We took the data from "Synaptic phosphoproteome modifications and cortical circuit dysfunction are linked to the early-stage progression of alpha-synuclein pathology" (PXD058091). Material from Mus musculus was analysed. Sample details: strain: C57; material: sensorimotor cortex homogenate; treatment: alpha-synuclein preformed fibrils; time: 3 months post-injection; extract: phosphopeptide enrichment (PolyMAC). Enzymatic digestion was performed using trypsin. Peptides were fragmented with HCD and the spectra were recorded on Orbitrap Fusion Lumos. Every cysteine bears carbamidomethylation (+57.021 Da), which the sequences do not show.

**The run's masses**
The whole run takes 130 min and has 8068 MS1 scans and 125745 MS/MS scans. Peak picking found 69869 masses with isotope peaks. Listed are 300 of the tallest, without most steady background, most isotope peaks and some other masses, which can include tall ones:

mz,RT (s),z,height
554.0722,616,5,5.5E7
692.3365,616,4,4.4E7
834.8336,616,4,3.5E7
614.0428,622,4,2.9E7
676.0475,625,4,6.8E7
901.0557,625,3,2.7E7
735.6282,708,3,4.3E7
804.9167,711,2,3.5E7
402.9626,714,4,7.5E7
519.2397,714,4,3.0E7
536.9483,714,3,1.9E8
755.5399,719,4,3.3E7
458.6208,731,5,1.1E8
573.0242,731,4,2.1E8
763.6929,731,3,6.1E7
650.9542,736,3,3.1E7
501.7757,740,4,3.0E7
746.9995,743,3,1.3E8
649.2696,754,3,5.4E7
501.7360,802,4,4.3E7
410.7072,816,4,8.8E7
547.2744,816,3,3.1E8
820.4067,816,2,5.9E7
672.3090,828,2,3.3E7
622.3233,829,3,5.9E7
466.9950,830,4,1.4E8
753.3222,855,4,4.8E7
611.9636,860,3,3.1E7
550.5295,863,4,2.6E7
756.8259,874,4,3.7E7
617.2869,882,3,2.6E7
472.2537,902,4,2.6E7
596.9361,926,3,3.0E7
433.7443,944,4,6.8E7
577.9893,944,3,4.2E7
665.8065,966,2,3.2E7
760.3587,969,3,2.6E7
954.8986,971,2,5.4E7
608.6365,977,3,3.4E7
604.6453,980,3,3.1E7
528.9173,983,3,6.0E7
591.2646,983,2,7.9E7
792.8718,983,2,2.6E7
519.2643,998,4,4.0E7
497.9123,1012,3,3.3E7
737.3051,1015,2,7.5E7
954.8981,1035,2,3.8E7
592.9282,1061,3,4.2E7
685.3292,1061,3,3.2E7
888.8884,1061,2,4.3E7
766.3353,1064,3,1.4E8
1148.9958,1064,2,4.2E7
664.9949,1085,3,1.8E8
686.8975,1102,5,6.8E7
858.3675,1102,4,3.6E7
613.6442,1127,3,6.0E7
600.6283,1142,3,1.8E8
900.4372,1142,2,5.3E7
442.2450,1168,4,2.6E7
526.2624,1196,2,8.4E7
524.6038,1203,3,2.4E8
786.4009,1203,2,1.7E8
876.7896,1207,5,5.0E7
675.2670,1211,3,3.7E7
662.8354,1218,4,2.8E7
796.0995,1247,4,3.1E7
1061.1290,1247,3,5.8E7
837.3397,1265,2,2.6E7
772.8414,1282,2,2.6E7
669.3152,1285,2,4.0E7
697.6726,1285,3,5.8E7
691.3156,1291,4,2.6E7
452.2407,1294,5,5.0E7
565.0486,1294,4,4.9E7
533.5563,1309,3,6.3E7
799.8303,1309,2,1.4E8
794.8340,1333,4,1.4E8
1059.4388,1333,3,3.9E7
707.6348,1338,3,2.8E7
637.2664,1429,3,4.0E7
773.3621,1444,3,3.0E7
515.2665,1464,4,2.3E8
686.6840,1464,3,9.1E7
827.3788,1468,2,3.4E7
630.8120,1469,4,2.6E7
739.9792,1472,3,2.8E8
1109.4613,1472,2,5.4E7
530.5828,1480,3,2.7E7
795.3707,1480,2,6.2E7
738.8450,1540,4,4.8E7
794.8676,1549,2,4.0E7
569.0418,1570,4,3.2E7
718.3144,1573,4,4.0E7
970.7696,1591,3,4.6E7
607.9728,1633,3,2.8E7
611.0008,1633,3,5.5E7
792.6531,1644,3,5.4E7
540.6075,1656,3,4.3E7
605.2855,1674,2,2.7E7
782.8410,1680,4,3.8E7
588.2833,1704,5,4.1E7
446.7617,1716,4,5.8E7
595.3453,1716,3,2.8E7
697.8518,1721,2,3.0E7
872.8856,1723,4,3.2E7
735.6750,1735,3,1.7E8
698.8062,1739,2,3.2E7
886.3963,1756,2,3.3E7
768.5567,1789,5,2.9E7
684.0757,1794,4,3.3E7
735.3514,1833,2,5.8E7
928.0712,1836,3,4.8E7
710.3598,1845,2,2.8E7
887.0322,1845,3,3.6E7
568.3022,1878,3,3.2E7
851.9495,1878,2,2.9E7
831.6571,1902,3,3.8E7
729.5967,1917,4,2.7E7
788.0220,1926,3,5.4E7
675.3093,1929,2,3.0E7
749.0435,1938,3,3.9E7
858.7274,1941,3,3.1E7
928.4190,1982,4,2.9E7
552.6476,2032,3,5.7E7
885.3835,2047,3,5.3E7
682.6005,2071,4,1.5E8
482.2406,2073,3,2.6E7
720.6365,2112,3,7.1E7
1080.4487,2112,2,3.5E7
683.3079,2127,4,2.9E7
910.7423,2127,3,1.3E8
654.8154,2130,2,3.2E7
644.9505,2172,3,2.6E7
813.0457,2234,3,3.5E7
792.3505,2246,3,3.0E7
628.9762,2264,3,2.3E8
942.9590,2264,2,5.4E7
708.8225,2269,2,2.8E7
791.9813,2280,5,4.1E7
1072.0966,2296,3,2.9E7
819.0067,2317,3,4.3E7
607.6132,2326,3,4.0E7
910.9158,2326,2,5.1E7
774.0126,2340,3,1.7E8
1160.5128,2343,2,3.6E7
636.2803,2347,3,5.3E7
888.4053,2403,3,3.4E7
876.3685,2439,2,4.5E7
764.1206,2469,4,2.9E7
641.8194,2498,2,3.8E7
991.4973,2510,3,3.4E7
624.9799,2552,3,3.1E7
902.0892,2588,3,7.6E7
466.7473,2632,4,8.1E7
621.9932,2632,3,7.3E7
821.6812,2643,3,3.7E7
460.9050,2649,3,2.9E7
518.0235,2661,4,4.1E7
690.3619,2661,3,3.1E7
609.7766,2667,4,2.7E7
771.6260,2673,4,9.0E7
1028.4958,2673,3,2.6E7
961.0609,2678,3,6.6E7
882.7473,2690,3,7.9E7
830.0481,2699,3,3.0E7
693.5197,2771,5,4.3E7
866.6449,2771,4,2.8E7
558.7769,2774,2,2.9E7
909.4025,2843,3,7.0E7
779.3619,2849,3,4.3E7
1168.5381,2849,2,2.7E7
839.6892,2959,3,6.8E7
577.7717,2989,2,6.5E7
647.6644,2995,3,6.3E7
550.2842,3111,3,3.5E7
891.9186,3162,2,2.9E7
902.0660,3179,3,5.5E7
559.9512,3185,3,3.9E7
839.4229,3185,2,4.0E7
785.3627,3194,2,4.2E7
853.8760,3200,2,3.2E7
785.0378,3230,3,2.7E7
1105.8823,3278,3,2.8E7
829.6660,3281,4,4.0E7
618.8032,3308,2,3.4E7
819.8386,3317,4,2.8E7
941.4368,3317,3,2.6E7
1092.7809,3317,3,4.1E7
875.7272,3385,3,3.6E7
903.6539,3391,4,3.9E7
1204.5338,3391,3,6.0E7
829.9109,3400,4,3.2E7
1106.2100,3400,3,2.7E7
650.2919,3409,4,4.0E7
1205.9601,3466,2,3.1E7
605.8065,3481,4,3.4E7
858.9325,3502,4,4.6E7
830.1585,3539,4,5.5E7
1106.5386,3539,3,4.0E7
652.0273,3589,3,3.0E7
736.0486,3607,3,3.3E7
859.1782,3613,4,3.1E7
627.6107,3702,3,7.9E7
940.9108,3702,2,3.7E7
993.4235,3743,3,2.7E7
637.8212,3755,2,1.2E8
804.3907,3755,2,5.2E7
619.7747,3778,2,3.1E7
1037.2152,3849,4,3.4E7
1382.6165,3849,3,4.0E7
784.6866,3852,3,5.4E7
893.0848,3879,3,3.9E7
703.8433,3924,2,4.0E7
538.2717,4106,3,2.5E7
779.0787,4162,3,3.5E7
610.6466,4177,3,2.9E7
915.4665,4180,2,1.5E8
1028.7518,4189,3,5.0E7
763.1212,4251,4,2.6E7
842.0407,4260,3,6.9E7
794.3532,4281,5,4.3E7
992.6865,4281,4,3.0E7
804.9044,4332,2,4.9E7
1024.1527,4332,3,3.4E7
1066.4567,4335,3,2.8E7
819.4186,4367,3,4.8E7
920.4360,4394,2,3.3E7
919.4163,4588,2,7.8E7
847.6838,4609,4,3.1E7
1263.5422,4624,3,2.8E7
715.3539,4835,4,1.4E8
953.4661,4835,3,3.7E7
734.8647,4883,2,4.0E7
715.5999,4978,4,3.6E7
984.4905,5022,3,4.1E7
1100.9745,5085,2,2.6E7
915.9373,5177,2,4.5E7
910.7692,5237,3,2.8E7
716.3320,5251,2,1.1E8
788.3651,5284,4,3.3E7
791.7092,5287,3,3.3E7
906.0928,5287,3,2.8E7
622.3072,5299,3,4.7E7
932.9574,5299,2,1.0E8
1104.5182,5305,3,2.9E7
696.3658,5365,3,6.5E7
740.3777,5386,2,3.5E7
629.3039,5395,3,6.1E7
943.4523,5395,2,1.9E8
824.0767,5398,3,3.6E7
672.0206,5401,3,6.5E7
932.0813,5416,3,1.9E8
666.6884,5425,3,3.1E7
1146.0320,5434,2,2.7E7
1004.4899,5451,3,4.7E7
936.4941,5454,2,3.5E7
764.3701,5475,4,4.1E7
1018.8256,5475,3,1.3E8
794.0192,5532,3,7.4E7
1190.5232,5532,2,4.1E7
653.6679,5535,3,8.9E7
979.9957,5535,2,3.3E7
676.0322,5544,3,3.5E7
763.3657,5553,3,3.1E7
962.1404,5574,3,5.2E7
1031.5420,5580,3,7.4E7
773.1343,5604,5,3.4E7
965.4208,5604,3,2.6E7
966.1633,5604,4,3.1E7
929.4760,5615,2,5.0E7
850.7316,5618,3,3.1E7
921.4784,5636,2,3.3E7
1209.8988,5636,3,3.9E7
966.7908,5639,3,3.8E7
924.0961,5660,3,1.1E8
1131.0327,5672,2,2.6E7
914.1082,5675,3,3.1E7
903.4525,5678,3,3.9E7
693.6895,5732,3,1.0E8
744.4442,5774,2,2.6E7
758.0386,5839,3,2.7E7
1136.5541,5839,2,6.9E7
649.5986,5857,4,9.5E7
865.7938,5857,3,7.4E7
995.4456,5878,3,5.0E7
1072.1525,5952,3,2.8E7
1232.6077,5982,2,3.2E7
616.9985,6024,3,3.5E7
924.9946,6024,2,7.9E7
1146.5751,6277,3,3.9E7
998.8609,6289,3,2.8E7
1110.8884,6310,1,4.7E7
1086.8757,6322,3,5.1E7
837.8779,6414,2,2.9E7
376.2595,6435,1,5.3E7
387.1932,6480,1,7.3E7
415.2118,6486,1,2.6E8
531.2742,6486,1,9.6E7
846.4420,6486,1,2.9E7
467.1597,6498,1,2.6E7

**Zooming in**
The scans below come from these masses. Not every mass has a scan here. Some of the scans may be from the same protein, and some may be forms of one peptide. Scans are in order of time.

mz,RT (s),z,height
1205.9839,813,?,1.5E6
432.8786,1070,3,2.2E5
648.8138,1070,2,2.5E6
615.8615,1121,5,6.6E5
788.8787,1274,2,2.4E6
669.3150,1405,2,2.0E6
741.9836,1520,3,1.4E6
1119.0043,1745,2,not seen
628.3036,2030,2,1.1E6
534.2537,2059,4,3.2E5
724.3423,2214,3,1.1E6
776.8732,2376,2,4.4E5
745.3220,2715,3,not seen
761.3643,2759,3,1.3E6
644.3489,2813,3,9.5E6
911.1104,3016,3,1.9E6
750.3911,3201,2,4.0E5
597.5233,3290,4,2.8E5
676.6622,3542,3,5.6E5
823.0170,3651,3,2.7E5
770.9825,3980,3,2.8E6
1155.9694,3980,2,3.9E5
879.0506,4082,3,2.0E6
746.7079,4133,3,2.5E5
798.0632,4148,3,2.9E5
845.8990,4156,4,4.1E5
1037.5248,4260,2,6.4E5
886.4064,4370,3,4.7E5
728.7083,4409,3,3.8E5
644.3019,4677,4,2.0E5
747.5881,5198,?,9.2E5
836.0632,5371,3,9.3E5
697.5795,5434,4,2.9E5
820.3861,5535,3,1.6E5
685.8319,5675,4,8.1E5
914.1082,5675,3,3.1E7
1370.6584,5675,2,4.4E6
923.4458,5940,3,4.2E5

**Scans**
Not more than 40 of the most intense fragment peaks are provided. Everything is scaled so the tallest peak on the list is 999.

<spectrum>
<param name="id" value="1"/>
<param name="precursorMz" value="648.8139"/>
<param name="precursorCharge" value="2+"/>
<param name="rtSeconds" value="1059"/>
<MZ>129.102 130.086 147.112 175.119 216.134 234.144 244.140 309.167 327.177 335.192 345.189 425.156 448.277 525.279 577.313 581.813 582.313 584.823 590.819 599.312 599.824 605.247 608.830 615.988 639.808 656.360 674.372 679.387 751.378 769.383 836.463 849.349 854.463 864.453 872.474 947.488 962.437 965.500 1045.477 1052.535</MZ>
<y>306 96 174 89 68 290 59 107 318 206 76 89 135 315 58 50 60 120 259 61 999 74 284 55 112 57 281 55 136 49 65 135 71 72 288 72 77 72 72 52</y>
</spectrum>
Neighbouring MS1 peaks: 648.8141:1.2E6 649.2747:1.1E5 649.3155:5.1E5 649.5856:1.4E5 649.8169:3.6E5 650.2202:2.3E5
Peak annotations: 147.112 = y1 +K | 234.144 = y2 +S | 335.192 = y3 +T | 448.277 = y4 +L | 577.313 = y5 +E | 674.372 = y6 +P | 872.474 = y8 +PT | 244.140 = b2 +RS | 425.156 = b3 +T(ph) | 849.349 = b7 | 962.437 = b8 +L | 129.102 = y1-H2O | 130.086 = y1-NH3 | 216.134 = y2-H2O | 656.360 = y6-H2O | 854.463 = y8-H2O | 327.177 = b3-H3PO4 | 525.279 = b5-H3PO4 | 605.247 = b5-H2O | 751.378 = b7-H3PO4 | 864.453 = b8-H3PO4 | 965.500 = b9-H3PO4 | 1045.477 = b9-H2O | 1052.535 = b10-H3PO4 | 599.824 = p-H3PO4++ | 639.808 = p-H2O++
Candidate peptides:
#1 RST(ph)PTPELTSK [0.85]
#2 RSTPT(ph)PELTSK [0.10]

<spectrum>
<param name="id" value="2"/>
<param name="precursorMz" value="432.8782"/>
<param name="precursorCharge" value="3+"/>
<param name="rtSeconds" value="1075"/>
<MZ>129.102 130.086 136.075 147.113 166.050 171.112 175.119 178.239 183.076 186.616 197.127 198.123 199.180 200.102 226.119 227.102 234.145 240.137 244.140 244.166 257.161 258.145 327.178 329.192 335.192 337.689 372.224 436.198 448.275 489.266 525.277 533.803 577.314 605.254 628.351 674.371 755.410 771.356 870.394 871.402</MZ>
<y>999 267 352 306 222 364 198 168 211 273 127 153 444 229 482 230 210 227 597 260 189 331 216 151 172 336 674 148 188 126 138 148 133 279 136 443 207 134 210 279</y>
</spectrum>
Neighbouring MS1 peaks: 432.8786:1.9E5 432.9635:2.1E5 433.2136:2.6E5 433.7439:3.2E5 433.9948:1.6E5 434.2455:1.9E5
Same neutral mass as scan 1, in a different charge state and at about the same time. Recurring here: scan 1's b2, y1, y2, y3, y4, y5 and y6.
Peak annotations: 147.113 = y1 +K | 234.145 = y2 +S | 335.192 = y3 +T | 448.275 = y4 +L | 577.314 = y5 +E | 674.371 = y6 +P | 337.689 = y6++ | 244.140 = b2 +RS | 129.102 = y1-H2O | 130.086 = y1-NH3 | 327.178 = b3-H3PO4 | 525.277 = b5-H3PO4
Candidate peptides:
#1 RST(ph)PTPELTSK [0.80]
#2 RSTPT(ph)PELTSK [0.15]

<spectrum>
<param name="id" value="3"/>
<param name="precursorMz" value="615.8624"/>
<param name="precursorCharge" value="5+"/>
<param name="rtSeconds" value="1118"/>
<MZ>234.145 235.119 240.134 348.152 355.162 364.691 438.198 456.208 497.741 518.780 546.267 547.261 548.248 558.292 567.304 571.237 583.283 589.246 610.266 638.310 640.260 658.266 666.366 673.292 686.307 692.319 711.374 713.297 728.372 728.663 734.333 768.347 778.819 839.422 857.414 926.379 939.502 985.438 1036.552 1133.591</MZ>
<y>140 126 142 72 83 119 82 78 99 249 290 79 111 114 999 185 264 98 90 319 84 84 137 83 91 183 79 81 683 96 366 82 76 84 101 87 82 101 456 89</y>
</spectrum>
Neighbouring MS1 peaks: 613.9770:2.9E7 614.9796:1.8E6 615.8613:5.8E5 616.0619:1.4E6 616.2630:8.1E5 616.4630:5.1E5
Peak annotations: 234.145 = y2 +SK | 728.372 = y6 | 364.691 = y6++ | 857.414 = y7 +E | 497.741 = y8++ +H | 546.267 = y9++ +P | 638.310 = y11++ +PS | 692.319 = y18+++ | 589.246 = b5 | 240.134 = b2-H2O | 355.162 = b3-H2O | 456.208 = b4-H2O | 571.237 = b5-H2O | 658.266 = b6-H2O | 548.248 = int(PSPHE)
Candidate peptides:
#1 EKDTDSTGS(ph)PDRDGMQPSPHEPPYHSK [0.60]
#2 EKDTDS(ph)TGSPDRDGMQPSPHEPPYHSK [0.15]
#3 EKDTDST(ph)GSPDRDGMQPSPHEPPYHSK [0.05]

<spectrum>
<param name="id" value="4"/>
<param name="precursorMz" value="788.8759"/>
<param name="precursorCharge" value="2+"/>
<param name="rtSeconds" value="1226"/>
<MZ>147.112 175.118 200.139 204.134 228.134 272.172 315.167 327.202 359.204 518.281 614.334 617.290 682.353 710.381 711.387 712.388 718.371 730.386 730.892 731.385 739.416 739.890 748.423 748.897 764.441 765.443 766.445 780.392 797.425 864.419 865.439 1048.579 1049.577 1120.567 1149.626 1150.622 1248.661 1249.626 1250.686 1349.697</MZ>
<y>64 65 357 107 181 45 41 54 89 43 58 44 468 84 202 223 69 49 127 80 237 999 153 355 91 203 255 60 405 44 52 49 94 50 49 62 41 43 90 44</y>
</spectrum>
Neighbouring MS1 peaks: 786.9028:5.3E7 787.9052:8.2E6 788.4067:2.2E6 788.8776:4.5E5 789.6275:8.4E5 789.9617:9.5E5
Peak annotations: 175.118 = y1 +R | 272.172 = y2 +P | 359.204 = y3 +S | 682.353 = y6 +PPE | 710.381 = b7-H2O | 711.387 = b7-NH3 | 797.425 = b8-H3PO4 | 1120.567 = b11-H3PO4 | 739.890 = p-H3PO4++
Candidate peptides:
#1 AQTTARVS(ph)PPESPR [0.85]

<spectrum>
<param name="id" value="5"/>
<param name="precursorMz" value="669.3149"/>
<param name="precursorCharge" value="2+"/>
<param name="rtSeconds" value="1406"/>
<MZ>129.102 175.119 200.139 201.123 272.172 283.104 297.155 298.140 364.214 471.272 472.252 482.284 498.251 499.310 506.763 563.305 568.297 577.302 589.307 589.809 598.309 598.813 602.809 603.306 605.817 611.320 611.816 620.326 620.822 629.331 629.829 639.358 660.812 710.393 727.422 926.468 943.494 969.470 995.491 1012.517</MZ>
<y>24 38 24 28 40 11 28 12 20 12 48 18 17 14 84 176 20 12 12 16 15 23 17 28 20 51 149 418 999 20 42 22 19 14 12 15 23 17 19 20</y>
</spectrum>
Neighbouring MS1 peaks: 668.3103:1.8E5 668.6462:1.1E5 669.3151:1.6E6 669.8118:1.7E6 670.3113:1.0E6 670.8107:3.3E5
Peak annotations: 175.119 = y1 +R | 272.172 = y2 +P | 499.310 = y4 +AR | 727.422 = y6 +EV | 364.214 = y6++ | 943.494 = y8 +SE | 472.252 = y8++ | 482.284 = y4-NH3 | 710.393 = y6-NH3 | 926.468 = y8-NH3 | 1012.517 = y9-H3PO4 | 506.763 = y9-H3PO4++ | 563.305 = y10-H3PO4++ | 297.155 = b3-H3PO4 | 200.139 = a2 | 620.326 = p-H3PO4++
Candidate peptides:
#1 NLS(ph)SEEVARPR [0.99]

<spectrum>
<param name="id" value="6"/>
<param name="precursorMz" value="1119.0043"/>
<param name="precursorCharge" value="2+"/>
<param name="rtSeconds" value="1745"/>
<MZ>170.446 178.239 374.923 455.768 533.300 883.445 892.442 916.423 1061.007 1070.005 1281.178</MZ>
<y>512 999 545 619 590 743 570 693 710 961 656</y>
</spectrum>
Peak annotations: none
Candidate peptides: no reliable match

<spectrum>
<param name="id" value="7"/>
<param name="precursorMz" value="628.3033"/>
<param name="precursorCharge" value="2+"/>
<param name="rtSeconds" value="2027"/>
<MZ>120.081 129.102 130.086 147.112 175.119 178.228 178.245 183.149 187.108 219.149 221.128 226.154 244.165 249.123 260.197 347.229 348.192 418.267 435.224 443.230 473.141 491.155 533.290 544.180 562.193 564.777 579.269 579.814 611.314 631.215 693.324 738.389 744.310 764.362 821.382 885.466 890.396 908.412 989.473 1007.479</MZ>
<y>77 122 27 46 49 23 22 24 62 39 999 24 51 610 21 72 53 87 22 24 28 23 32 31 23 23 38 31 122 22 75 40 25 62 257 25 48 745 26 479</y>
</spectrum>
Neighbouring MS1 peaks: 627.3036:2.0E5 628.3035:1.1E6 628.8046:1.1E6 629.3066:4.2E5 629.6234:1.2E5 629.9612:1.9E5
Peak annotations: 147.112 = y1 +K | 260.197 = y2 +I | 347.229 = y3 +S | 418.267 = y4 +A | 533.290 = y5 +D | 693.324 = y6 +C | 764.362 = y7 +A | 821.382 = y8 +G | 908.412 = y9 +S | 1007.479 = y10 +V | 249.123 = b2 +TF | 348.192 = b3 +V | 435.224 = b4 +S | 129.102 = y1-H2O | 130.086 = y1-NH3 | 890.396 = y9-H2O | 989.473 = y10-H2O | 221.128 = a2 | 187.108 = int(VS) | 120.081 = F immonium
Candidate peptides:
#1 TFVSGACDASIK [0.99]

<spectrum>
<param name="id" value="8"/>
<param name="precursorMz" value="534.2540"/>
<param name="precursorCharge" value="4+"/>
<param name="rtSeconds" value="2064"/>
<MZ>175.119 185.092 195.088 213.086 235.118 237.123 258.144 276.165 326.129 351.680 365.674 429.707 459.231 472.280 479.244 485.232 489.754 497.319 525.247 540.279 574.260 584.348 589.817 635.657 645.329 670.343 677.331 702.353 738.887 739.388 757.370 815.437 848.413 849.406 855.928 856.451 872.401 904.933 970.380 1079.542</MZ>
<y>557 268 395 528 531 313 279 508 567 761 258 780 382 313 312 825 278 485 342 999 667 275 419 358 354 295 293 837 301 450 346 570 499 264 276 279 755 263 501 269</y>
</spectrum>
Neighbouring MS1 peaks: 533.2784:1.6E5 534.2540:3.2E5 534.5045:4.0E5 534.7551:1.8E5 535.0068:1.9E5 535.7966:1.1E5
Peak annotations: 175.119 = y1 +R | 276.165 = y2 +T | 904.933 = y15++ | 326.129 = b3 +MGH | 365.674 = b7++ | 429.707 = b8++ +Q | 479.244 = b9++ +V | 459.231 = y4-H3PO4 | 574.260 = y5-H3PO4 | 702.353 = y6-H3PO4 | 351.680 = y6-H3PO4++ | 815.437 = y7-H3PO4 | 489.754 = y8-H3PO4++ | 1079.542 = y9-H3PO4 | 540.279 = y9-H3PO4++ | 589.817 = y10-H3PO4++ | 738.887 = y13-H3PO4++ | 195.088 = int(GH) | 235.118 = int(HP) | 739.388 = y13-H3PO4++ isotope
Candidate peptides:
#1 MGHPHGLQVTYLKDNS(ph)TR [0.95]

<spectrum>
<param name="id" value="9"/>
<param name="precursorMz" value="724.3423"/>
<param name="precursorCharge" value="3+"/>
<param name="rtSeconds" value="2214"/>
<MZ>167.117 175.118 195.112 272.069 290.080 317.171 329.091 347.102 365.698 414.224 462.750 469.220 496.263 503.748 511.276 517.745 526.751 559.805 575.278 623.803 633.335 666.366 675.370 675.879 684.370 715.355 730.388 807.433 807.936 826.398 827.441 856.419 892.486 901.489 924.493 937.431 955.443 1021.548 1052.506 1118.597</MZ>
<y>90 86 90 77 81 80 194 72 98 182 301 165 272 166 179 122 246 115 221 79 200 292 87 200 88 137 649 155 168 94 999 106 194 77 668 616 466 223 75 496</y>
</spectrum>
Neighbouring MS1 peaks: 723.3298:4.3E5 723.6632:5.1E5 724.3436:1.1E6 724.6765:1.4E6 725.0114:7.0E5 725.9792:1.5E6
Peak annotations: 175.118 = y1 +R | 633.335 = y5 | 317.171 = y5++ | 730.388 = y6 +P | 365.698 = y6++ | 827.441 = y7 +P | 414.224 = y7++ | 924.493 = y8 +P | 462.750 = y8++ | 1021.548 = y9 +P | 511.276 = y9++ | 1118.597 = y10 +P | 559.805 = y10++ | 856.419 = y15++ | 290.080 = b2 +EC | 347.102 = b3 +G | 807.433 = y15-H3PO4++ | 892.486 = y17-H3PO4++ | 272.069 = b2-H2O | 329.091 = b3-H2O | 955.443 = b9-H3PO4 | 526.751 = b10-H3PO4++ | 575.278 = b11-H3PO4++ | 623.803 = b12-H3PO4++ | 167.117 = int(PP-CO) | 195.112 = int(PP) | 807.936 = y15-H3PO4++ isotope
Candidate peptides:
#1 ECGLGQRAT(ph)PPPPPPPTYR [0.99]

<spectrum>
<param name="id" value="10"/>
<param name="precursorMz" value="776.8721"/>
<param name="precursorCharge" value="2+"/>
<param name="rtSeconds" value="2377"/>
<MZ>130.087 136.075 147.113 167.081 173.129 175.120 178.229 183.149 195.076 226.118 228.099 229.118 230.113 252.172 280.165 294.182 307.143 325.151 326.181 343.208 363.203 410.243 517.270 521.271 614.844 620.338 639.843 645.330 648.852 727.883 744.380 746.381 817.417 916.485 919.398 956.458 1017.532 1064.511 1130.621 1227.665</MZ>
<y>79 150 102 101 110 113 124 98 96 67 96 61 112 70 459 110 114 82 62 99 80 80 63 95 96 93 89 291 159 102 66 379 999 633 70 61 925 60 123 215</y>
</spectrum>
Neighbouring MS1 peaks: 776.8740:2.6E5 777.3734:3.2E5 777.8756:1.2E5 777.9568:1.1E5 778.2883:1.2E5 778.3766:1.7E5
Peak annotations: 175.120 = y1 +R | 343.208 = y3 +PA | 517.270 = y5 +SS | 645.330 = y7 +GA | 746.381 = y8 +T | 817.417 = y9 +A | 916.485 = y10 +V | 1017.532 = y11 +T | 1130.621 = y12 +L | 1227.665 = y13 +P | 326.181 = y3-NH3 | 648.852 = y14-H3PO4++ | 228.099 = b3-H3PO4 | 325.151 = b4-H3PO4 | 727.883 = p-H3PO4++ | 230.113 = int(ATG)
Candidate peptides:
#1 TGS(ph)PLTVATGASSPAR [0.98]

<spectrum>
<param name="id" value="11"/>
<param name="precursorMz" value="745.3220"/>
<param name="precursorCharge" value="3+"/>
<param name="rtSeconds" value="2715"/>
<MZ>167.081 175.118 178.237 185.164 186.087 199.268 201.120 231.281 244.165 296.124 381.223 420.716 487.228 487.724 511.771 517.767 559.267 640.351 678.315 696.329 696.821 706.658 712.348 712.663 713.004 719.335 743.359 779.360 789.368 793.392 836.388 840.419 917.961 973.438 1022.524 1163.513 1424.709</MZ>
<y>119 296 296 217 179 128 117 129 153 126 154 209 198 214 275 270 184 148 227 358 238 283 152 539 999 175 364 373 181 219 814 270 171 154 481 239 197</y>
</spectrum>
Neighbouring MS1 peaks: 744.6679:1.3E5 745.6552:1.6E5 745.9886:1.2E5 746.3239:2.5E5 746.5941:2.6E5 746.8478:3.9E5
Peak annotations: 175.118 = y1 +R | 678.315 = y8 | 779.360 = y9 +T | 836.388 = y10 +G | 973.438 = y11 +H | 487.228 = y11++ | 696.329 = y15++ | 789.368 = y16++ +W | 559.267 = b5-H3PO4 | 1163.513 = b10-H3PO4 | 712.663 = p-H3PO4+++
Candidate peptides:
#1 TTRMS(ph)WPSSFHGTGTGGGSSR [0.40]
#2 T(ph)TRMSWPSSFHGTGTGGGSSR [0.25]
#3 TT(ph)RMSWPSSFHGTGTGGGSSR [0.20]

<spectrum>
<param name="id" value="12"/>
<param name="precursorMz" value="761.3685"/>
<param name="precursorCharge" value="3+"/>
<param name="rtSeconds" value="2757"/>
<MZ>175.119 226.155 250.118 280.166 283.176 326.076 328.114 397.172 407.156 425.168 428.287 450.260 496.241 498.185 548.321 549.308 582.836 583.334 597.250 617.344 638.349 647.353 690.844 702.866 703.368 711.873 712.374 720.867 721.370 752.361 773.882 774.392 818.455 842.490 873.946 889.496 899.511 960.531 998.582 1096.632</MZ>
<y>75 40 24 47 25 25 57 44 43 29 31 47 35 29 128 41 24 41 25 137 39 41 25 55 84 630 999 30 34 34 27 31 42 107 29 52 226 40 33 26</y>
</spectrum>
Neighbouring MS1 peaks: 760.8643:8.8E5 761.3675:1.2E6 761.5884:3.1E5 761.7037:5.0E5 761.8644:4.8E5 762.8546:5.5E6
Peak annotations: 818.455 = y7 | 889.496 = y8 +A | 960.531 = y9 +A | 773.882 = y15++ | 873.946 = y17++ +TV | 326.076 = b3 +TGS(ph) | 638.349 = b7-H3PO4
Candidate peptides:
#1 TGS(ph)PLTVATGNDQAATEAKIEK [0.75]
#2 T(ph)GSPLTVATGNDQAATEAKIEK [0.10]

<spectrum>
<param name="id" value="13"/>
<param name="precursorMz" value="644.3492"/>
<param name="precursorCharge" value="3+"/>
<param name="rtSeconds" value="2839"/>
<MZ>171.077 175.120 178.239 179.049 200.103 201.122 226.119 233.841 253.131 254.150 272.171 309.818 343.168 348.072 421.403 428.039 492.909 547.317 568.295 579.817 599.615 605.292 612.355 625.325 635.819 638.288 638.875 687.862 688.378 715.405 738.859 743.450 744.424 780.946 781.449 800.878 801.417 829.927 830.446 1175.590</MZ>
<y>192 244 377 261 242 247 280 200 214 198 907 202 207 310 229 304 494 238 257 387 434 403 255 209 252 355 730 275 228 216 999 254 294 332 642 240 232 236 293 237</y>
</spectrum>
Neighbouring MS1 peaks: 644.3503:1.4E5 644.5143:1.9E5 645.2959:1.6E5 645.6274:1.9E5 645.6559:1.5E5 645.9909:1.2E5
Peak annotations: 175.120 = y1 +R | 272.171 = y2 +P | 687.862 = y12++ | 801.417 = y14++ +NI | 829.927 = b16++ | 638.875 = y12-H3PO4++ | 254.150 = b3-H2O | 780.946 = b16-H3PO4++ | 781.449 = b16-H3PO4++ isotope
Candidate peptides:
#1 ASIGNIALSPSPVRKS(ph)PR at M+1 [0.30]
#2 ASIGNIALS(ph)PSPVRKSPR at M+1 [0.15]
#3 ASIGNIALSPS(ph)PVRKSPR at M+1 [0.10]

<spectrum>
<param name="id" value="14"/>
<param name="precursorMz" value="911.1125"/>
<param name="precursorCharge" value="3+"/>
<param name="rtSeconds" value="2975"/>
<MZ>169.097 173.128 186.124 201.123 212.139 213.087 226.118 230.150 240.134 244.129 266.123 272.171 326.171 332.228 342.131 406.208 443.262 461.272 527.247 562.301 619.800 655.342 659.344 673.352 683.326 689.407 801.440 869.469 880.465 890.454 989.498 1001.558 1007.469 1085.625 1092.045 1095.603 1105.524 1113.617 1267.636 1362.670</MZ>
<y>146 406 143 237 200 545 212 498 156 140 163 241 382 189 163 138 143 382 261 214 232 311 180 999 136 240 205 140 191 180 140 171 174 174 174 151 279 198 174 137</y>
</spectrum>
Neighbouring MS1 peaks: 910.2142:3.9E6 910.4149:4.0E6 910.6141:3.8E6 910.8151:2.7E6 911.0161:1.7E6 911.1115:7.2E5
Peak annotations: 1105.524 = y11 | 201.123 = b2 +TV | 1007.469 = b20++ | 173.128 = a2
Candidate peptides:
#1 TVPATPPRTGS(ph)PLTVATGNDQAATEAK [0.30]
#2 TVPAT(ph)PPRTGSPLTVATGNDQAATEAK [0.20]
#3 TVPATPPRTGSPLT(ph)VATGNDQAATEAK [0.05]

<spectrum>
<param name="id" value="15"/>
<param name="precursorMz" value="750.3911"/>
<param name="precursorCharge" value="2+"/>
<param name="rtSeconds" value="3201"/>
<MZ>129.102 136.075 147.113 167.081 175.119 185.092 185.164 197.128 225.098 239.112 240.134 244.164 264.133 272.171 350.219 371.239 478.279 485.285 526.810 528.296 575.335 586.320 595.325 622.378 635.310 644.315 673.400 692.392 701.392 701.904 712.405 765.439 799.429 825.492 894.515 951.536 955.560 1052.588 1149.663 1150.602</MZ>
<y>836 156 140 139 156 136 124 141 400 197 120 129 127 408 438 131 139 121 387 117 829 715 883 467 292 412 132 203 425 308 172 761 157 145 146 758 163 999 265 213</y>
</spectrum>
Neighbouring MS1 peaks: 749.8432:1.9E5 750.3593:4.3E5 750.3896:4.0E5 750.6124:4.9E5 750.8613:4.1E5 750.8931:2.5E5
Peak annotations: 175.119 = y1 +R | 272.171 = y2 +P | 371.239 = y3 +V | 485.285 = y4 +N | 712.405 = y6 +NI | 825.492 = y7 +L | 644.315 = y11++ | 350.219 = b3 +LVH | 894.515 = y8-H3PO4 | 951.536 = y9-H3PO4 | 1052.588 = y10-H3PO4 | 595.325 = y11-H3PO4++ | 635.310 = y11-H2O++ | 185.164 = a2 | 701.392 = p-H3PO4++ | 197.128 = int(VP) | 239.112 = int(HT)
Candidate peptides:
#1 LVHTGS(ph)LNINVPR [0.99]

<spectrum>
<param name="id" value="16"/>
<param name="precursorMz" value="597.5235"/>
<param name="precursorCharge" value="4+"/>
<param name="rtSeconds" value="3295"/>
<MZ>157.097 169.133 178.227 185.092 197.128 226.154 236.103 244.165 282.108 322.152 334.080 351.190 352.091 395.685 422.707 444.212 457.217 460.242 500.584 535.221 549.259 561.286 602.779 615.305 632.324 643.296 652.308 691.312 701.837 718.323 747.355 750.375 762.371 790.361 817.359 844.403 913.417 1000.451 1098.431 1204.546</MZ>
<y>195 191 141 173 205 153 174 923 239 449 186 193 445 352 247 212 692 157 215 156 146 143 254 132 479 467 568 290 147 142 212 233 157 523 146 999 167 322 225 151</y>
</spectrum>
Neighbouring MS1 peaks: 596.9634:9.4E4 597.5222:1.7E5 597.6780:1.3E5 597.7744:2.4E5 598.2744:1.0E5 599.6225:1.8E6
Peak annotations: 351.190 = b3 +RGH | 643.296 = b5 +YE | 322.152 = b5++ | 790.361 = b6 +F | 395.685 = b6++ | 444.212 = b7++ +P | 1204.546 = y11-H3PO4 | 602.779 = y11-H3PO4++ | 652.308 = y12-H3PO4++ | 750.375 = y14-H3PO4++ | 615.305 = a5 | 762.371 = a6
Candidate peptides:
#1 RGHYEFPVVDDLS(ph)SGDTKER [0.45]
#2 RGHYEFPVVDDLSS(ph)GDTKER [0.25]
#3 RGHYEFPVVDDLSSGDT(ph)KER [0.15]

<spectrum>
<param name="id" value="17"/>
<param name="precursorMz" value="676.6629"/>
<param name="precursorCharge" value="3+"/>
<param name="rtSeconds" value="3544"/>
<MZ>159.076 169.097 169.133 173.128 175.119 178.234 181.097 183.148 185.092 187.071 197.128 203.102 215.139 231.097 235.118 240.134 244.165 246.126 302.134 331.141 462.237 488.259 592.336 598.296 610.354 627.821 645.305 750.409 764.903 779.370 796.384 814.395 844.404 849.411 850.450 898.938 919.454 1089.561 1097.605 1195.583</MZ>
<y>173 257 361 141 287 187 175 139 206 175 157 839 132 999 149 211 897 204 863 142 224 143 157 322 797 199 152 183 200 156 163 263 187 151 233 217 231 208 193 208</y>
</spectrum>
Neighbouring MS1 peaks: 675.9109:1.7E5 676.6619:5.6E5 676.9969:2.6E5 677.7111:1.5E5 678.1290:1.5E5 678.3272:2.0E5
Peak annotations: none
Candidate peptides: unassigned

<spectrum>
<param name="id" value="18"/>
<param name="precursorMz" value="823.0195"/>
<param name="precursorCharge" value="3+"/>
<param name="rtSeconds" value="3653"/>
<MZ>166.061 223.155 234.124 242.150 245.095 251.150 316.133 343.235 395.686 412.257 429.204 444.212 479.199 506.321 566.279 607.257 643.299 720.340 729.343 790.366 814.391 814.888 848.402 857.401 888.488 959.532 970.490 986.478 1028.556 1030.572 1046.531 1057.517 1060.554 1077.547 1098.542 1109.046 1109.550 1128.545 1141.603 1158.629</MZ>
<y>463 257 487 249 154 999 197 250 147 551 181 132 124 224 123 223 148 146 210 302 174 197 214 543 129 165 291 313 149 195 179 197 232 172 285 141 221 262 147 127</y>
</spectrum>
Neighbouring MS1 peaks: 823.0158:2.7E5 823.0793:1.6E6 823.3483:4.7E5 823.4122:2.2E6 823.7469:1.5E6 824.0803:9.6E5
Peak annotations: 643.299 = b5 | 790.366 = b6 +F | 395.686 = b6++ | 444.212 = b7++ +P | 986.478 = b8 +V
Candidate peptides:
#1 RGHYEFPVVDDLS(ph)S(ph)GDTKER [0.30]
#2 RGHYEFPVVDDLSS(ph)GDT(ph)KER [0.15]
#3 RGHYEFPVVDDLS(ph)SGDT(ph)KER [0.15]

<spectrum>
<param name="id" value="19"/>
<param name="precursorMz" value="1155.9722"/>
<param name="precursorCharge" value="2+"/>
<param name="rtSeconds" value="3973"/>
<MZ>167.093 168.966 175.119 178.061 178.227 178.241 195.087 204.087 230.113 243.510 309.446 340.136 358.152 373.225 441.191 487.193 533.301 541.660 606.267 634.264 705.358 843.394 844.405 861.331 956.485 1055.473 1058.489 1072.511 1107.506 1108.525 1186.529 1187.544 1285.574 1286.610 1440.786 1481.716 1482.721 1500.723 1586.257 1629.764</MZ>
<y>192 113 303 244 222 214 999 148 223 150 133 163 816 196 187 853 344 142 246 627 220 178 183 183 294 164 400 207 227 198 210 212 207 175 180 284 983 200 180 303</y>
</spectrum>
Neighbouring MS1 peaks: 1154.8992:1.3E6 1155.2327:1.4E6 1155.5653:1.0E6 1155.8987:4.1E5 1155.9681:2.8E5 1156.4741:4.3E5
Peak annotations: 175.119 = y1 +R | 533.301 = y4 +TKE | 705.358 = y6 +GD | 195.087 = b2 +GH | 358.152 = b3 +Y | 487.193 = b4 +E | 634.264 = b5 +F | 340.136 = b3-H2O | 167.093 = a2 | 606.267 = a5
Candidate peptides:
#1 GHYEFPVVDDLS(ph)S(ph)GDTKER [0.90]

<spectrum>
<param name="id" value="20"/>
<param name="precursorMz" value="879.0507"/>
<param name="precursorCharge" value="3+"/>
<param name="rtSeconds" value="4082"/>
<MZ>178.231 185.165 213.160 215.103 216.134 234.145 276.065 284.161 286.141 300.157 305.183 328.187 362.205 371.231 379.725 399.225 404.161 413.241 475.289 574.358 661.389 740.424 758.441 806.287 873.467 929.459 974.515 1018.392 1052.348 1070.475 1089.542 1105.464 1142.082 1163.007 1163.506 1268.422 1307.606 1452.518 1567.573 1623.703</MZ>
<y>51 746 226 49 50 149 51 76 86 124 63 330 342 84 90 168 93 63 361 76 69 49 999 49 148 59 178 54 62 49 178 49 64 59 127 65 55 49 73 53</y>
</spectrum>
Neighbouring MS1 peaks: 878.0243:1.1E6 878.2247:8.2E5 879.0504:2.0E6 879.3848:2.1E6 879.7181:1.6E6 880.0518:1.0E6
Peak annotations: 234.145 = y2 +SK | 305.183 = y3 +A | 362.205 = y4 +G | 475.289 = y5 +L | 574.358 = y6 +V | 661.389 = y7 +S | 758.441 = y8 +P | 379.725 = y8++ | 873.467 = y9 +D | 974.515 = y10 +T | 1089.542 = y11 +D | 1307.606 = y13 +SM | 213.160 = b2 +LV | 328.187 = b3 +D | 399.225 = b4 +A | 216.134 = y2-H2O | 1163.007 = y22-H3PO4++ | 185.165 = a2 | 371.231 = a4 | 215.103 = int(VD) | 276.065 = int(CD) | 284.161 = int(PSV) | 286.141 = int(VDA) | 300.157 = int(DAI) | 404.161 = int(CDK) | 1163.506 = y22-H3PO4++ isotope
Candidate peptides:
#1 LVDAICDKMS(ph)DSMDTDPSVLGASK [0.70]
#2 LVDAICDKMSDS(ph)MDTDPSVLGASK [0.30]

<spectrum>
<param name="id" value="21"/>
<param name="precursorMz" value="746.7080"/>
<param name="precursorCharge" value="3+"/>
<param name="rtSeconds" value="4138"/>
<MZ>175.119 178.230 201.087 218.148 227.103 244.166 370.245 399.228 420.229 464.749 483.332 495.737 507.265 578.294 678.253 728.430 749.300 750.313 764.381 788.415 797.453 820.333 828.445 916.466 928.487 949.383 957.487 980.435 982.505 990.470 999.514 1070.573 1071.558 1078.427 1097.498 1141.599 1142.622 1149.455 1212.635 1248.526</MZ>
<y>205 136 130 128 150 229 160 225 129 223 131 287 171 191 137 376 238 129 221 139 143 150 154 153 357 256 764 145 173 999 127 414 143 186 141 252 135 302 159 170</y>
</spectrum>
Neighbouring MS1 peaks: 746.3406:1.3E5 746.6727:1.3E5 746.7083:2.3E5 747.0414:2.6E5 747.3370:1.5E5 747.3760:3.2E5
Peak annotations: 218.148 = y2 +AK | 728.430 = y8 | 1097.498 = y11 +AMS(ph) | 370.245 = b4 | 483.332 = b5 +L | 828.445 = b8 +SEE | 957.487 = b9 +E | 1070.573 = b10 +L | 1141.599 = b11 +A | 1212.635 = b12 +A | 797.453 = y9-H3PO4 | 399.228 = y9-H3PO4++ | 928.487 = y10-H3PO4 | 464.749 = y10-H3PO4++ | 999.514 = y11-H3PO4
Candidate peptides:
#1 KGAILSEEELAAMS(ph)PTAAAVAK [0.90]

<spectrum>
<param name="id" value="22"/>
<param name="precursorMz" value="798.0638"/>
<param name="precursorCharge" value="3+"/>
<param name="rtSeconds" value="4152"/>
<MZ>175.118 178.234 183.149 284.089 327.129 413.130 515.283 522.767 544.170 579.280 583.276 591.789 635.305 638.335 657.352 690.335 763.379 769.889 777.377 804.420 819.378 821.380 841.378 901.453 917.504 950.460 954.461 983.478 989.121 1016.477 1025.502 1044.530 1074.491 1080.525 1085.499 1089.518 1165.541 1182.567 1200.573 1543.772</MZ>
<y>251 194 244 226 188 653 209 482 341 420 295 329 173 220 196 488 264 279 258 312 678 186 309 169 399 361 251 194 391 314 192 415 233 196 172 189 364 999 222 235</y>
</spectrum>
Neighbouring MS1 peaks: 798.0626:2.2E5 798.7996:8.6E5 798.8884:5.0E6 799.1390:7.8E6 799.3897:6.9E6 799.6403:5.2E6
Peak annotations: 841.378 = y7 | 954.461 = y8 +L | 657.352 = b6 | 804.420 = b7 +F | 917.504 = b8 +I | 638.335 = b11++ +KDD | 1074.491 = y18-NH3++
Candidate peptides:
#1 KVAEQTFIKDDYLETLSS(ph)PK [0.45]
#2 KVAEQTFIKDDYLETLS(ph)SPK [0.20]
#3 KVAEQTFIKDDYLET(ph)LSSPK [0.15]
#4 KVAEQTFIKDDY(ph)LETLSSPK [0.10]

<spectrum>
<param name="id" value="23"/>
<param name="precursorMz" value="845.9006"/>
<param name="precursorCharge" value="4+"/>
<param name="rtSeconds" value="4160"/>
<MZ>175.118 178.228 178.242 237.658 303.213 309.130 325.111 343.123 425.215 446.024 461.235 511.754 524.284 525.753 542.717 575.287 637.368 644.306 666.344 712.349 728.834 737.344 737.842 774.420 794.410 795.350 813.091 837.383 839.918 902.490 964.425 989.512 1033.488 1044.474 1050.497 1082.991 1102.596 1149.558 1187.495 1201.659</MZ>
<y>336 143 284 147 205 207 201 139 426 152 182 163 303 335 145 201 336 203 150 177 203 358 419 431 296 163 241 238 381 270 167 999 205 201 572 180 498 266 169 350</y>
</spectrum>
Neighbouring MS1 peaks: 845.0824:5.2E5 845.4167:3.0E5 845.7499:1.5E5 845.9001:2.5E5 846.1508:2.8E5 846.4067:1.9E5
Peak annotations: 175.118 = y1 +R | 425.215 = y3 +SY | 524.284 = y4 +V | 637.368 = y5 +L | 774.420 = y6 +H | 902.490 = y7 +Q | 989.512 = y8 +S | 1102.596 = y9 +I | 1201.659 = y10 +V | 839.918 = y15++ | 309.130 = b3 +GNH | 461.235 = b8++ | 1050.497 = b9 +E | 525.753 = b9++ | 1149.558 = b10 +V | 575.287 = b10++
Candidate peptides:
#1 GNHVIRDEEVSS(ph)ADISSSSEVISQHLVSYR [0.45]
#2 GNHVIRDEEVS(ph)SADISSSSEVISQHLVSYR [0.25]
#3 GNHVIRDEEVSSADIS(ph)SSSEVISQHLVSYR [0.05]
#4 GNHVIRDEEVSSADISS(ph)SSEVISQHLVSYR [0.05]

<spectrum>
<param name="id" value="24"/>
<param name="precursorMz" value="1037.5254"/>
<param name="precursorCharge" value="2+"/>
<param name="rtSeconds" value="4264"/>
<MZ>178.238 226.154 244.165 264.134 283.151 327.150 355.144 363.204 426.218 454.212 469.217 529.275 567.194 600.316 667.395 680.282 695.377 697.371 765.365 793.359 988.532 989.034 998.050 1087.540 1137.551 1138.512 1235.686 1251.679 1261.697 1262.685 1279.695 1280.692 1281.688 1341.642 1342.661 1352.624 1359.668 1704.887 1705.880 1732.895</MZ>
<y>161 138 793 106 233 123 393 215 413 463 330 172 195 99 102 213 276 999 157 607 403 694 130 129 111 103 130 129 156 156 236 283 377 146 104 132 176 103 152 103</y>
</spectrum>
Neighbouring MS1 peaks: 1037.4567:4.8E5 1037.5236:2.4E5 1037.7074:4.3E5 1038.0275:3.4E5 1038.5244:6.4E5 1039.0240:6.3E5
Peak annotations: 244.165 = y2 +PK | 600.316 = y5 +PCV | 697.371 = y6 +P | 1281.688 = y12 | 567.194 = b5 | 680.282 = b6 +I | 793.359 = b7 +I | 226.154 = y2-H2O | 283.151 = b3-H3PO4 | 469.217 = b5-H3PO4 | 695.377 = b7-H3PO4 | 1279.695 = b13-H3PO4 | 1359.668 = b13-H2O | 1732.895 = b17-H3PO4 | 765.365 = a7 | 988.532 = p-H3PO4++ | 355.144 = int(PPC) | 454.212 = int(PPCV) | 989.034 = p-H3PO4++ isotope | 1280.692 = b13-H3PO4 isotope
Candidate peptides:
#1 RGS(ph)ADIIPLTATTPPCVPK [0.90]

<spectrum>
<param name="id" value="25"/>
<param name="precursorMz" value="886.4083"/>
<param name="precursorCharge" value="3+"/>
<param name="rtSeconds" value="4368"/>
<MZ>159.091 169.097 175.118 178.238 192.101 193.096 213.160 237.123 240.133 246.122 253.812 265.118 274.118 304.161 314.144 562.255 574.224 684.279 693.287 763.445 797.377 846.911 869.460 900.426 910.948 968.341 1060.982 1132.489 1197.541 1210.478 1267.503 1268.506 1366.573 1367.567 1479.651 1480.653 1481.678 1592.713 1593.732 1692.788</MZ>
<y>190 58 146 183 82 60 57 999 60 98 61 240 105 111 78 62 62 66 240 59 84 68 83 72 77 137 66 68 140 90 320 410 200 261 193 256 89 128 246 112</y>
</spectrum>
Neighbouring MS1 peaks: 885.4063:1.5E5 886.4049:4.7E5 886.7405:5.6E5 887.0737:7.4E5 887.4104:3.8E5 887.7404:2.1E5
Peak annotations: 175.118 = y1 +R | 304.161 = y2 +E | 693.287 = y5 +MEE | 968.341 = y7 +CD | 1210.478 = y9 +NK | 1267.503 = y10 +G | 1366.573 = y11 +V | 1479.651 = y12 +L | 265.118 = b2 +TY | 237.123 = a2 | 213.160 = int(VI) | 246.122 = int(SW-CO) | 274.118 = int(SW) | 314.144 = int(NAQ) | 159.091 = W immonium | 1268.506 = y10 isotope | 1367.567 = y11 isotope | 1480.653 = y12 isotope
Candidate peptides:
#1 TYSWDNAQVILVGNKCDMEEER [0.99]

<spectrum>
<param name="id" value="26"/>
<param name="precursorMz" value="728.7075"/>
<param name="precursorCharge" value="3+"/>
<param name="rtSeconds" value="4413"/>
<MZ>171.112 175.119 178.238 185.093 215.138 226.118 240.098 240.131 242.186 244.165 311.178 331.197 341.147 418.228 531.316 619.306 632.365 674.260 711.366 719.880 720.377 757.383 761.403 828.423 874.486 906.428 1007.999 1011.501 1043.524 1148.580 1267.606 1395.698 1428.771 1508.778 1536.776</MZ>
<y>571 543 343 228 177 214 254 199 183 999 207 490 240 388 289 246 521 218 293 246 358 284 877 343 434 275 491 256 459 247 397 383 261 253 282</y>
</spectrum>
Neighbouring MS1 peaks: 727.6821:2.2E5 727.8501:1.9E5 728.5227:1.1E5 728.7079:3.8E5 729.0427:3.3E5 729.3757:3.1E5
Peak annotations: 244.165 = y2 +PK | 331.197 = y3 +S | 418.228 = y4 +S | 531.316 = y5 +L | 632.365 = y6 +T | 761.403 = y7 +E | 874.486 = y8 +L | 1267.606 = y11 +DDY | 1395.698 = y12 +K | 1508.778 = y13 +I | 828.423 = y14++ +F | 171.112 = b2 +VA | 185.093 = int(SP) | 215.138 = int(TL) | 242.186 = int(IK)
Candidate peptides:
#1 VAEQTFIKDDYLETLSSPK [0.99]

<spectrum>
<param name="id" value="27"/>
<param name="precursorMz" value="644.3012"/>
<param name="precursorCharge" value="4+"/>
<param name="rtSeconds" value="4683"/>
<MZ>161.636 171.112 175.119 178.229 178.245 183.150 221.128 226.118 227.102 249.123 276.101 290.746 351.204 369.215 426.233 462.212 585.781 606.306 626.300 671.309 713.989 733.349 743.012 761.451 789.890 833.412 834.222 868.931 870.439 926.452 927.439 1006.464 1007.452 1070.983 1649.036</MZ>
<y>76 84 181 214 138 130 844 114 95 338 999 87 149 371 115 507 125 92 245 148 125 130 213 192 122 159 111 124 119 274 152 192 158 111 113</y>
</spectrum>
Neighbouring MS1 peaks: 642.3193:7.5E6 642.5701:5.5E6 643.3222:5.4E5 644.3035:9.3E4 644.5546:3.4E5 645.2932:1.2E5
Peak annotations: 175.119 = y1 +R | 462.212 = y7++ | 733.349 = y11++ | 789.890 = y12++ +I | 833.412 = y13++ +S | 868.931 = y14++ +A | 926.452 = y15++ +D | 1006.464 = y16++ +C | 671.309 = y16+++ | 713.989 = y18+++ +GA | 743.012 = y19+++ +S | 249.123 = b2 +TF | 221.128 = a2
Candidate peptides:
#1 TFVSGACDASIKLWDVRDSMCR [0.99]

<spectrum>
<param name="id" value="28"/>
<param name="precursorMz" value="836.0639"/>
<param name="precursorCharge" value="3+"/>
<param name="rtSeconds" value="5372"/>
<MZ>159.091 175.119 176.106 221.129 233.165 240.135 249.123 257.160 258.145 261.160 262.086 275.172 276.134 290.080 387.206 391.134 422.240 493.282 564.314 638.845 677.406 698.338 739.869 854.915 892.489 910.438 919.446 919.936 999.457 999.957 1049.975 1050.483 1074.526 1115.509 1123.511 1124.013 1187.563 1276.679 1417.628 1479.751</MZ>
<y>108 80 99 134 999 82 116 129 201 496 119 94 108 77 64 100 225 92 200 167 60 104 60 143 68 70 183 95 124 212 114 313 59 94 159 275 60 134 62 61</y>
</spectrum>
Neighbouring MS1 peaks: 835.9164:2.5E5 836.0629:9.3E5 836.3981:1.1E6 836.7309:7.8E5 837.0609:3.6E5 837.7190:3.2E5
Peak annotations: 275.172 = y2 +QK | 422.240 = y3 +F | 493.282 = y4 +A | 564.314 = y5 +A | 677.406 = y6 +I | 1276.679 = y10 | 638.845 = y10++ | 739.869 = y12++ +SD | 854.915 = y14++ +TE | 919.446 = y15++ +E | 999.457 = y16++ +C | 1049.975 = y17++ +T | 1123.511 = y18++ +F | 261.160 = b2 +FL | 257.160 = y2-H2O | 258.145 = y2-NH3 | 910.438 = y15-H2O++ | 233.165 = a2 | 221.129 = int(FT-CO) | 249.123 = int(FT) | 262.086 = int(TC) | 276.134 = int(FQ) | 290.080 = int(CE) | 159.091 = W immonium | 999.957 = y16++ isotope | 1124.013 = y18++ isotope
Candidate peptides:
#1 FLFTCETESDQREWIAAFQK [0.99]

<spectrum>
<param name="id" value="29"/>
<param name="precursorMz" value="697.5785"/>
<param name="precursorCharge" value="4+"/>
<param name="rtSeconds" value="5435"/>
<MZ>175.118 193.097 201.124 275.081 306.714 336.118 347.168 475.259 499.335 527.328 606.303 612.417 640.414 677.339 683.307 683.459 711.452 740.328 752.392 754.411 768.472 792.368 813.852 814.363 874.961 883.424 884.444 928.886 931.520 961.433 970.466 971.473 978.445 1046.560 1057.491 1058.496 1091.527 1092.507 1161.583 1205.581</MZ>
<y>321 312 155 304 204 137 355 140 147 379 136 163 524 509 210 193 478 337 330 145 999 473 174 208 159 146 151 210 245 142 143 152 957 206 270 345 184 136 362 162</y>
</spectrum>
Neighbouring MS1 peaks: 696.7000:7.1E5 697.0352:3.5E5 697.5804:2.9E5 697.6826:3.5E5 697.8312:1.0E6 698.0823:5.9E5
Peak annotations: 175.118 = y1 +R | 347.168 = y3 +GD | 475.259 = y4 +K | 606.303 = y5 +M | 677.339 = y6 +A | 792.368 = y7 +D | 978.445 = y8 +W | 1091.527 = y9 +I | 1205.581 = y10 +N | 683.307 = y11++ +C | 740.328 = y12++ +N | 813.852 = y13++ +F | 928.886 = y15++ +DD | 527.328 = b5 | 640.414 = b6 +L | 711.452 = b7 +A | 768.472 = b8 +G | 1046.560 = b10 +YD | 1161.583 = b11 +D | 499.335 = a5 | 612.417 = a6 | 683.459 = a7 | 275.081 = int(NC) | 336.118 = int(GYD)
Candidate peptides:
#1 SGRLLLAGYDDFNCNIWDAMKGDR [0.99]

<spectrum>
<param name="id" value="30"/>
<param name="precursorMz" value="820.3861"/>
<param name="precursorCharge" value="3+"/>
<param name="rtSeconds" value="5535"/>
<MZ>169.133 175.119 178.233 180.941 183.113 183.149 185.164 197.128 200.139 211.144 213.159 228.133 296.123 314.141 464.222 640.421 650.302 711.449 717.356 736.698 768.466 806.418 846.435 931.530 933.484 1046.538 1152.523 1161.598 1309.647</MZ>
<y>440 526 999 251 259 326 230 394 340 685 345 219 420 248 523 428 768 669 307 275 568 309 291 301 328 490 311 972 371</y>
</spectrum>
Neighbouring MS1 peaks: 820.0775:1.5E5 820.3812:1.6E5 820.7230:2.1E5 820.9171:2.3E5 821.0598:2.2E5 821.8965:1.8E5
Relative to scan 29, this peptide measures about 328.15 Da lighter. Recurring here: that scan's b6, b7, b8 and b11. Shifted by that mass: that scan's y7 to 464.222 (y4 here), y8 to 650.302 (y5 here).
Peak annotations: 464.222 = y4 | 650.302 = y5 +W | 640.421 = b6 | 711.449 = b7 +A | 768.466 = b8 +G | 931.530 = b9 +Y | 1161.598 = b11 +DD
Candidate peptides:
#1 SGRLLLAGYDDFNCNIWDAMK [0.90]

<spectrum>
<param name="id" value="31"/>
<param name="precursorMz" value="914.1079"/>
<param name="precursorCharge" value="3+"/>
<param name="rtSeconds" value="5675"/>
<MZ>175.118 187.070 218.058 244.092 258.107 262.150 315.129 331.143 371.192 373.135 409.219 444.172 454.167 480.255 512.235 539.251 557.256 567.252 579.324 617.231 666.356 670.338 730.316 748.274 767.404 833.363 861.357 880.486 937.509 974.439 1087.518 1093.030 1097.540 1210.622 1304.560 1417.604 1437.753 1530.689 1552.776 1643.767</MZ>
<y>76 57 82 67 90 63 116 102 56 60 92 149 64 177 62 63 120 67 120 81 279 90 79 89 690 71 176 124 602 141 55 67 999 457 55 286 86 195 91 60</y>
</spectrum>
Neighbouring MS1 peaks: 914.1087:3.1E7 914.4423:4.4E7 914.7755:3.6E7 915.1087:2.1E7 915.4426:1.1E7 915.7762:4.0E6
Peak annotations: 175.118 = y1 +R | 262.150 = y2 +S | 409.219 = y3 +F | 480.255 = y4 +A | 579.324 = y5 +V | 666.356 = y6 +S | 767.404 = y7 +T | 880.486 = y8 +I | 937.509 = y9 +G | 1097.540 = y10 +C | 1210.622 = y11 +I | 1437.753 = y13 +NI | 1552.776 = y14 +D | 187.070 = b2 +AD | 315.129 = b3 +Q | 444.172 = b4 +E | 557.256 = b5 +L | 670.338 = b6 +L | 1417.604 = b12 | 1530.689 = b13 +I | 1643.767 = b14 +I | 539.251 = b5-H2O | 218.058 = int(CG) | 244.092 = int(DQ) | 258.107 = int(QE) | 331.143 = int(ICG) | 371.192 = int(QEL) | 373.135 = int(DQE) | 454.167 = int(SHDN)
Candidate peptides:
#1 ADQELLMYSHDNIICGITSVAFSR [0.99]

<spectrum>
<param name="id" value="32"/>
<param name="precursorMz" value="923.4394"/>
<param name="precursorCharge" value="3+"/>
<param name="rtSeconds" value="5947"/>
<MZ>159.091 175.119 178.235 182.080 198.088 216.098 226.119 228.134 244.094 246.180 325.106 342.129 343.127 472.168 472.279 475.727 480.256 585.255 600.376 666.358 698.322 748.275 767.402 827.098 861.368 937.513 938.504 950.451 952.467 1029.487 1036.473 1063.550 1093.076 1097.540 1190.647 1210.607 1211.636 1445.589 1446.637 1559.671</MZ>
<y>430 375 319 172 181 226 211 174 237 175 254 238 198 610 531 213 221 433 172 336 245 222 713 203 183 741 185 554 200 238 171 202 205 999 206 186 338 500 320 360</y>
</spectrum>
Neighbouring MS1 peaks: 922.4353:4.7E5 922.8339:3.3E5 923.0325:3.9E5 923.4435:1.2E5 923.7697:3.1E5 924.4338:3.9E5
Against scan 31, this peptide measures about 27.99 Da heavier. Recurring here: scan 31's y1, y4, y6, y7, y9, y10 and y11. Shifted by that mass: scan 31's b3 to 343.127, b4 to 472.168, b5 to 585.255, b6 to 698.322, b12 to 1445.589.
Peak annotations: 175.119 = y1 +R | 480.256 = y4 +AFS | 666.358 = y6 +SV | 767.402 = y7 +T | 937.513 = y9 +GI | 1097.540 = y10 +C | 1210.607 = y11 +I | 343.127 = b3 +(fo)-ADQ | 472.168 = b4 +E | 585.255 = b5 +L | 698.322 = b6 +L | 1445.589 = b12 | 216.098 = int(DQ-CO) | 228.134 = int(NI) | 244.094 = int(DQ)
Candidate peptides:
#1 (fo)-ADQELLMYSHDNIICGITSVAFSR [0.85]

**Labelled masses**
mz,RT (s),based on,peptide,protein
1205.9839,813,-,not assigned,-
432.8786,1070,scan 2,RST(ph)PTPELTSK (site uncertain),Sgip1
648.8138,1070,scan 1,RST(ph)PTPELTSK (site uncertain),Sgip1
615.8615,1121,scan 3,EKDTDSTGS(ph)PDRDGMQPSPHEPPYHSK (site uncertain),Sgip1
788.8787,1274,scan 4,AQTTARVS(ph)PPESPR,Rims1
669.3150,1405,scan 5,NLS(ph)SEEVARPR,Sgip1
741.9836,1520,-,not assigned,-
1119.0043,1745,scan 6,not assigned,-
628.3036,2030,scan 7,TFVSGACDASIK,Gnb2
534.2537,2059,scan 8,MGHPHGLQVTYLKDNS(ph)TR,Adap1
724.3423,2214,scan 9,ECGLGQRAT(ph)PPPPPPPTYR,Sgip1
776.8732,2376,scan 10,TGS(ph)PLTVATGASSPAR,a variant or close relative of Sgip1
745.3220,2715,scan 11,TTRMS(ph)WPSSFHGTGTGGGSSR (site uncertain),Pde4a
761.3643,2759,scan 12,TGS(ph)PLTVATGNDQAATEAKIEK (site uncertain),Sgip1
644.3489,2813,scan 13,ASIGNIALSPSPVRKS(ph)PR at M+1 (only a guess),"Sgip1, if the peptide is right"
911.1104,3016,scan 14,TVPATPPRTGS(ph)PLTVATGNDQAATEAK (only a guess),"Sgip1, if the peptide is right"
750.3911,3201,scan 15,LVHTGS(ph)LNINVPR,Pde4a
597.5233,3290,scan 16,RGHYEFPVVDDLS(ph)SGDTKER (site uncertain),Kiaa1549
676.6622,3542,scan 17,not assigned,-
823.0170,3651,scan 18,RGHYEFPVVDDLS(ph)S(ph)GDTKER (only a guess),"Kiaa1549, if the peptide is right"
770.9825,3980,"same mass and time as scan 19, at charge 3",GHYEFPVVDDLS(ph)S(ph)GDTKER,Kiaa1549
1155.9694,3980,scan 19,GHYEFPVVDDLS(ph)S(ph)GDTKER,Kiaa1549
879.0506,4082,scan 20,LVDAICDKMS(ph)DSMDTDPSVLGASK (site uncertain),Rab3b
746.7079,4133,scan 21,KGAILSEEELAAMS(ph)PTAAAVAK,Tpr
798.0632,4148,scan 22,KVAEQTFIKDDYLETLSS(ph)PK (site uncertain),Sgip1
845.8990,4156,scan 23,GNHVIRDEEVSS(ph)ADISSSSEVISQHLVSYR (only a guess),"Tpr, if the peptide is right"
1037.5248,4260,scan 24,RGS(ph)ADIIPLTATTPPCVPK,Sh3pxd2a
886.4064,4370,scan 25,TYSWDNAQVILVGNKCDMEEER,Rab3b
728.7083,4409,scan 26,VAEQTFIKDDYLETLSSPK,Sgip1
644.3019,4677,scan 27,TFVSGACDASIKLWDVRDSMCR,Gnb2
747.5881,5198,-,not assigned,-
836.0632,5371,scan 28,FLFTCETESDQREWIAAFQK,Adap1
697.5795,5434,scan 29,SGRLLLAGYDDFNCNIWDAMKGDR,Gnb2
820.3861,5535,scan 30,SGRLLLAGYDDFNCNIWDAMK,Gnb2
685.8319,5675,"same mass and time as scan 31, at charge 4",ADQELLMYSHDNIICGITSVAFSR,Gnb2
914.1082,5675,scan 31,ADQELLMYSHDNIICGITSVAFSR,Gnb2
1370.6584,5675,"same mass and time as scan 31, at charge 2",ADQELLMYSHDNIICGITSVAFSR,Gnb2
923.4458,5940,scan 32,(fo)-ADQELLMYSHDNIICGITSVAFSR,Gnb2

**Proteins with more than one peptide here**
- Scans 1, 2, 3, 5, 9, 10, 12, 22 and 26: 8 peptides of SH3-containing GRB2-like protein 3-interacting protein 1 (Sgip1, Q8VD37) or of its close relatives. Scans 13 and 14 may belong here too.
- Scans 7, 27, 29, 30, 31 and 32: 5 peptides of Guanine nucleotide-binding protein G(I)/G(S)/G(T) subunit beta-2 (Gnb2, P62880). These scans cover residues 198-219 and 257-304 of its 340 residues.
- Scans 8 and 28: 2 peptides of ArfGAP with dual PH domains 1 (Adap1, E9PY16). These scans cover residues 189-206 and 334-353 of its 374 residues.
- Scans 11 and 15: 2 peptides of 3',5'-cyclic-AMP phosphodiesterase 4A (Pde4a, O89084). These scans cover residues 81-101 and 328-340 of its 844 residues.
- Scans 16 and 19: 2 peptides of UPF0606 protein KIAA1549 (Kiaa1549, Q68FD9). These scans cover residues 1531-1550 of its 1940 residues. Scan 18 may belong here too.
- Scans 20 and 25: 2 peptides of Ras-related protein Rab-3B (Rab3b, Q9CZT8). These scans cover residues 122-143 and 179-202 of its 219 residues.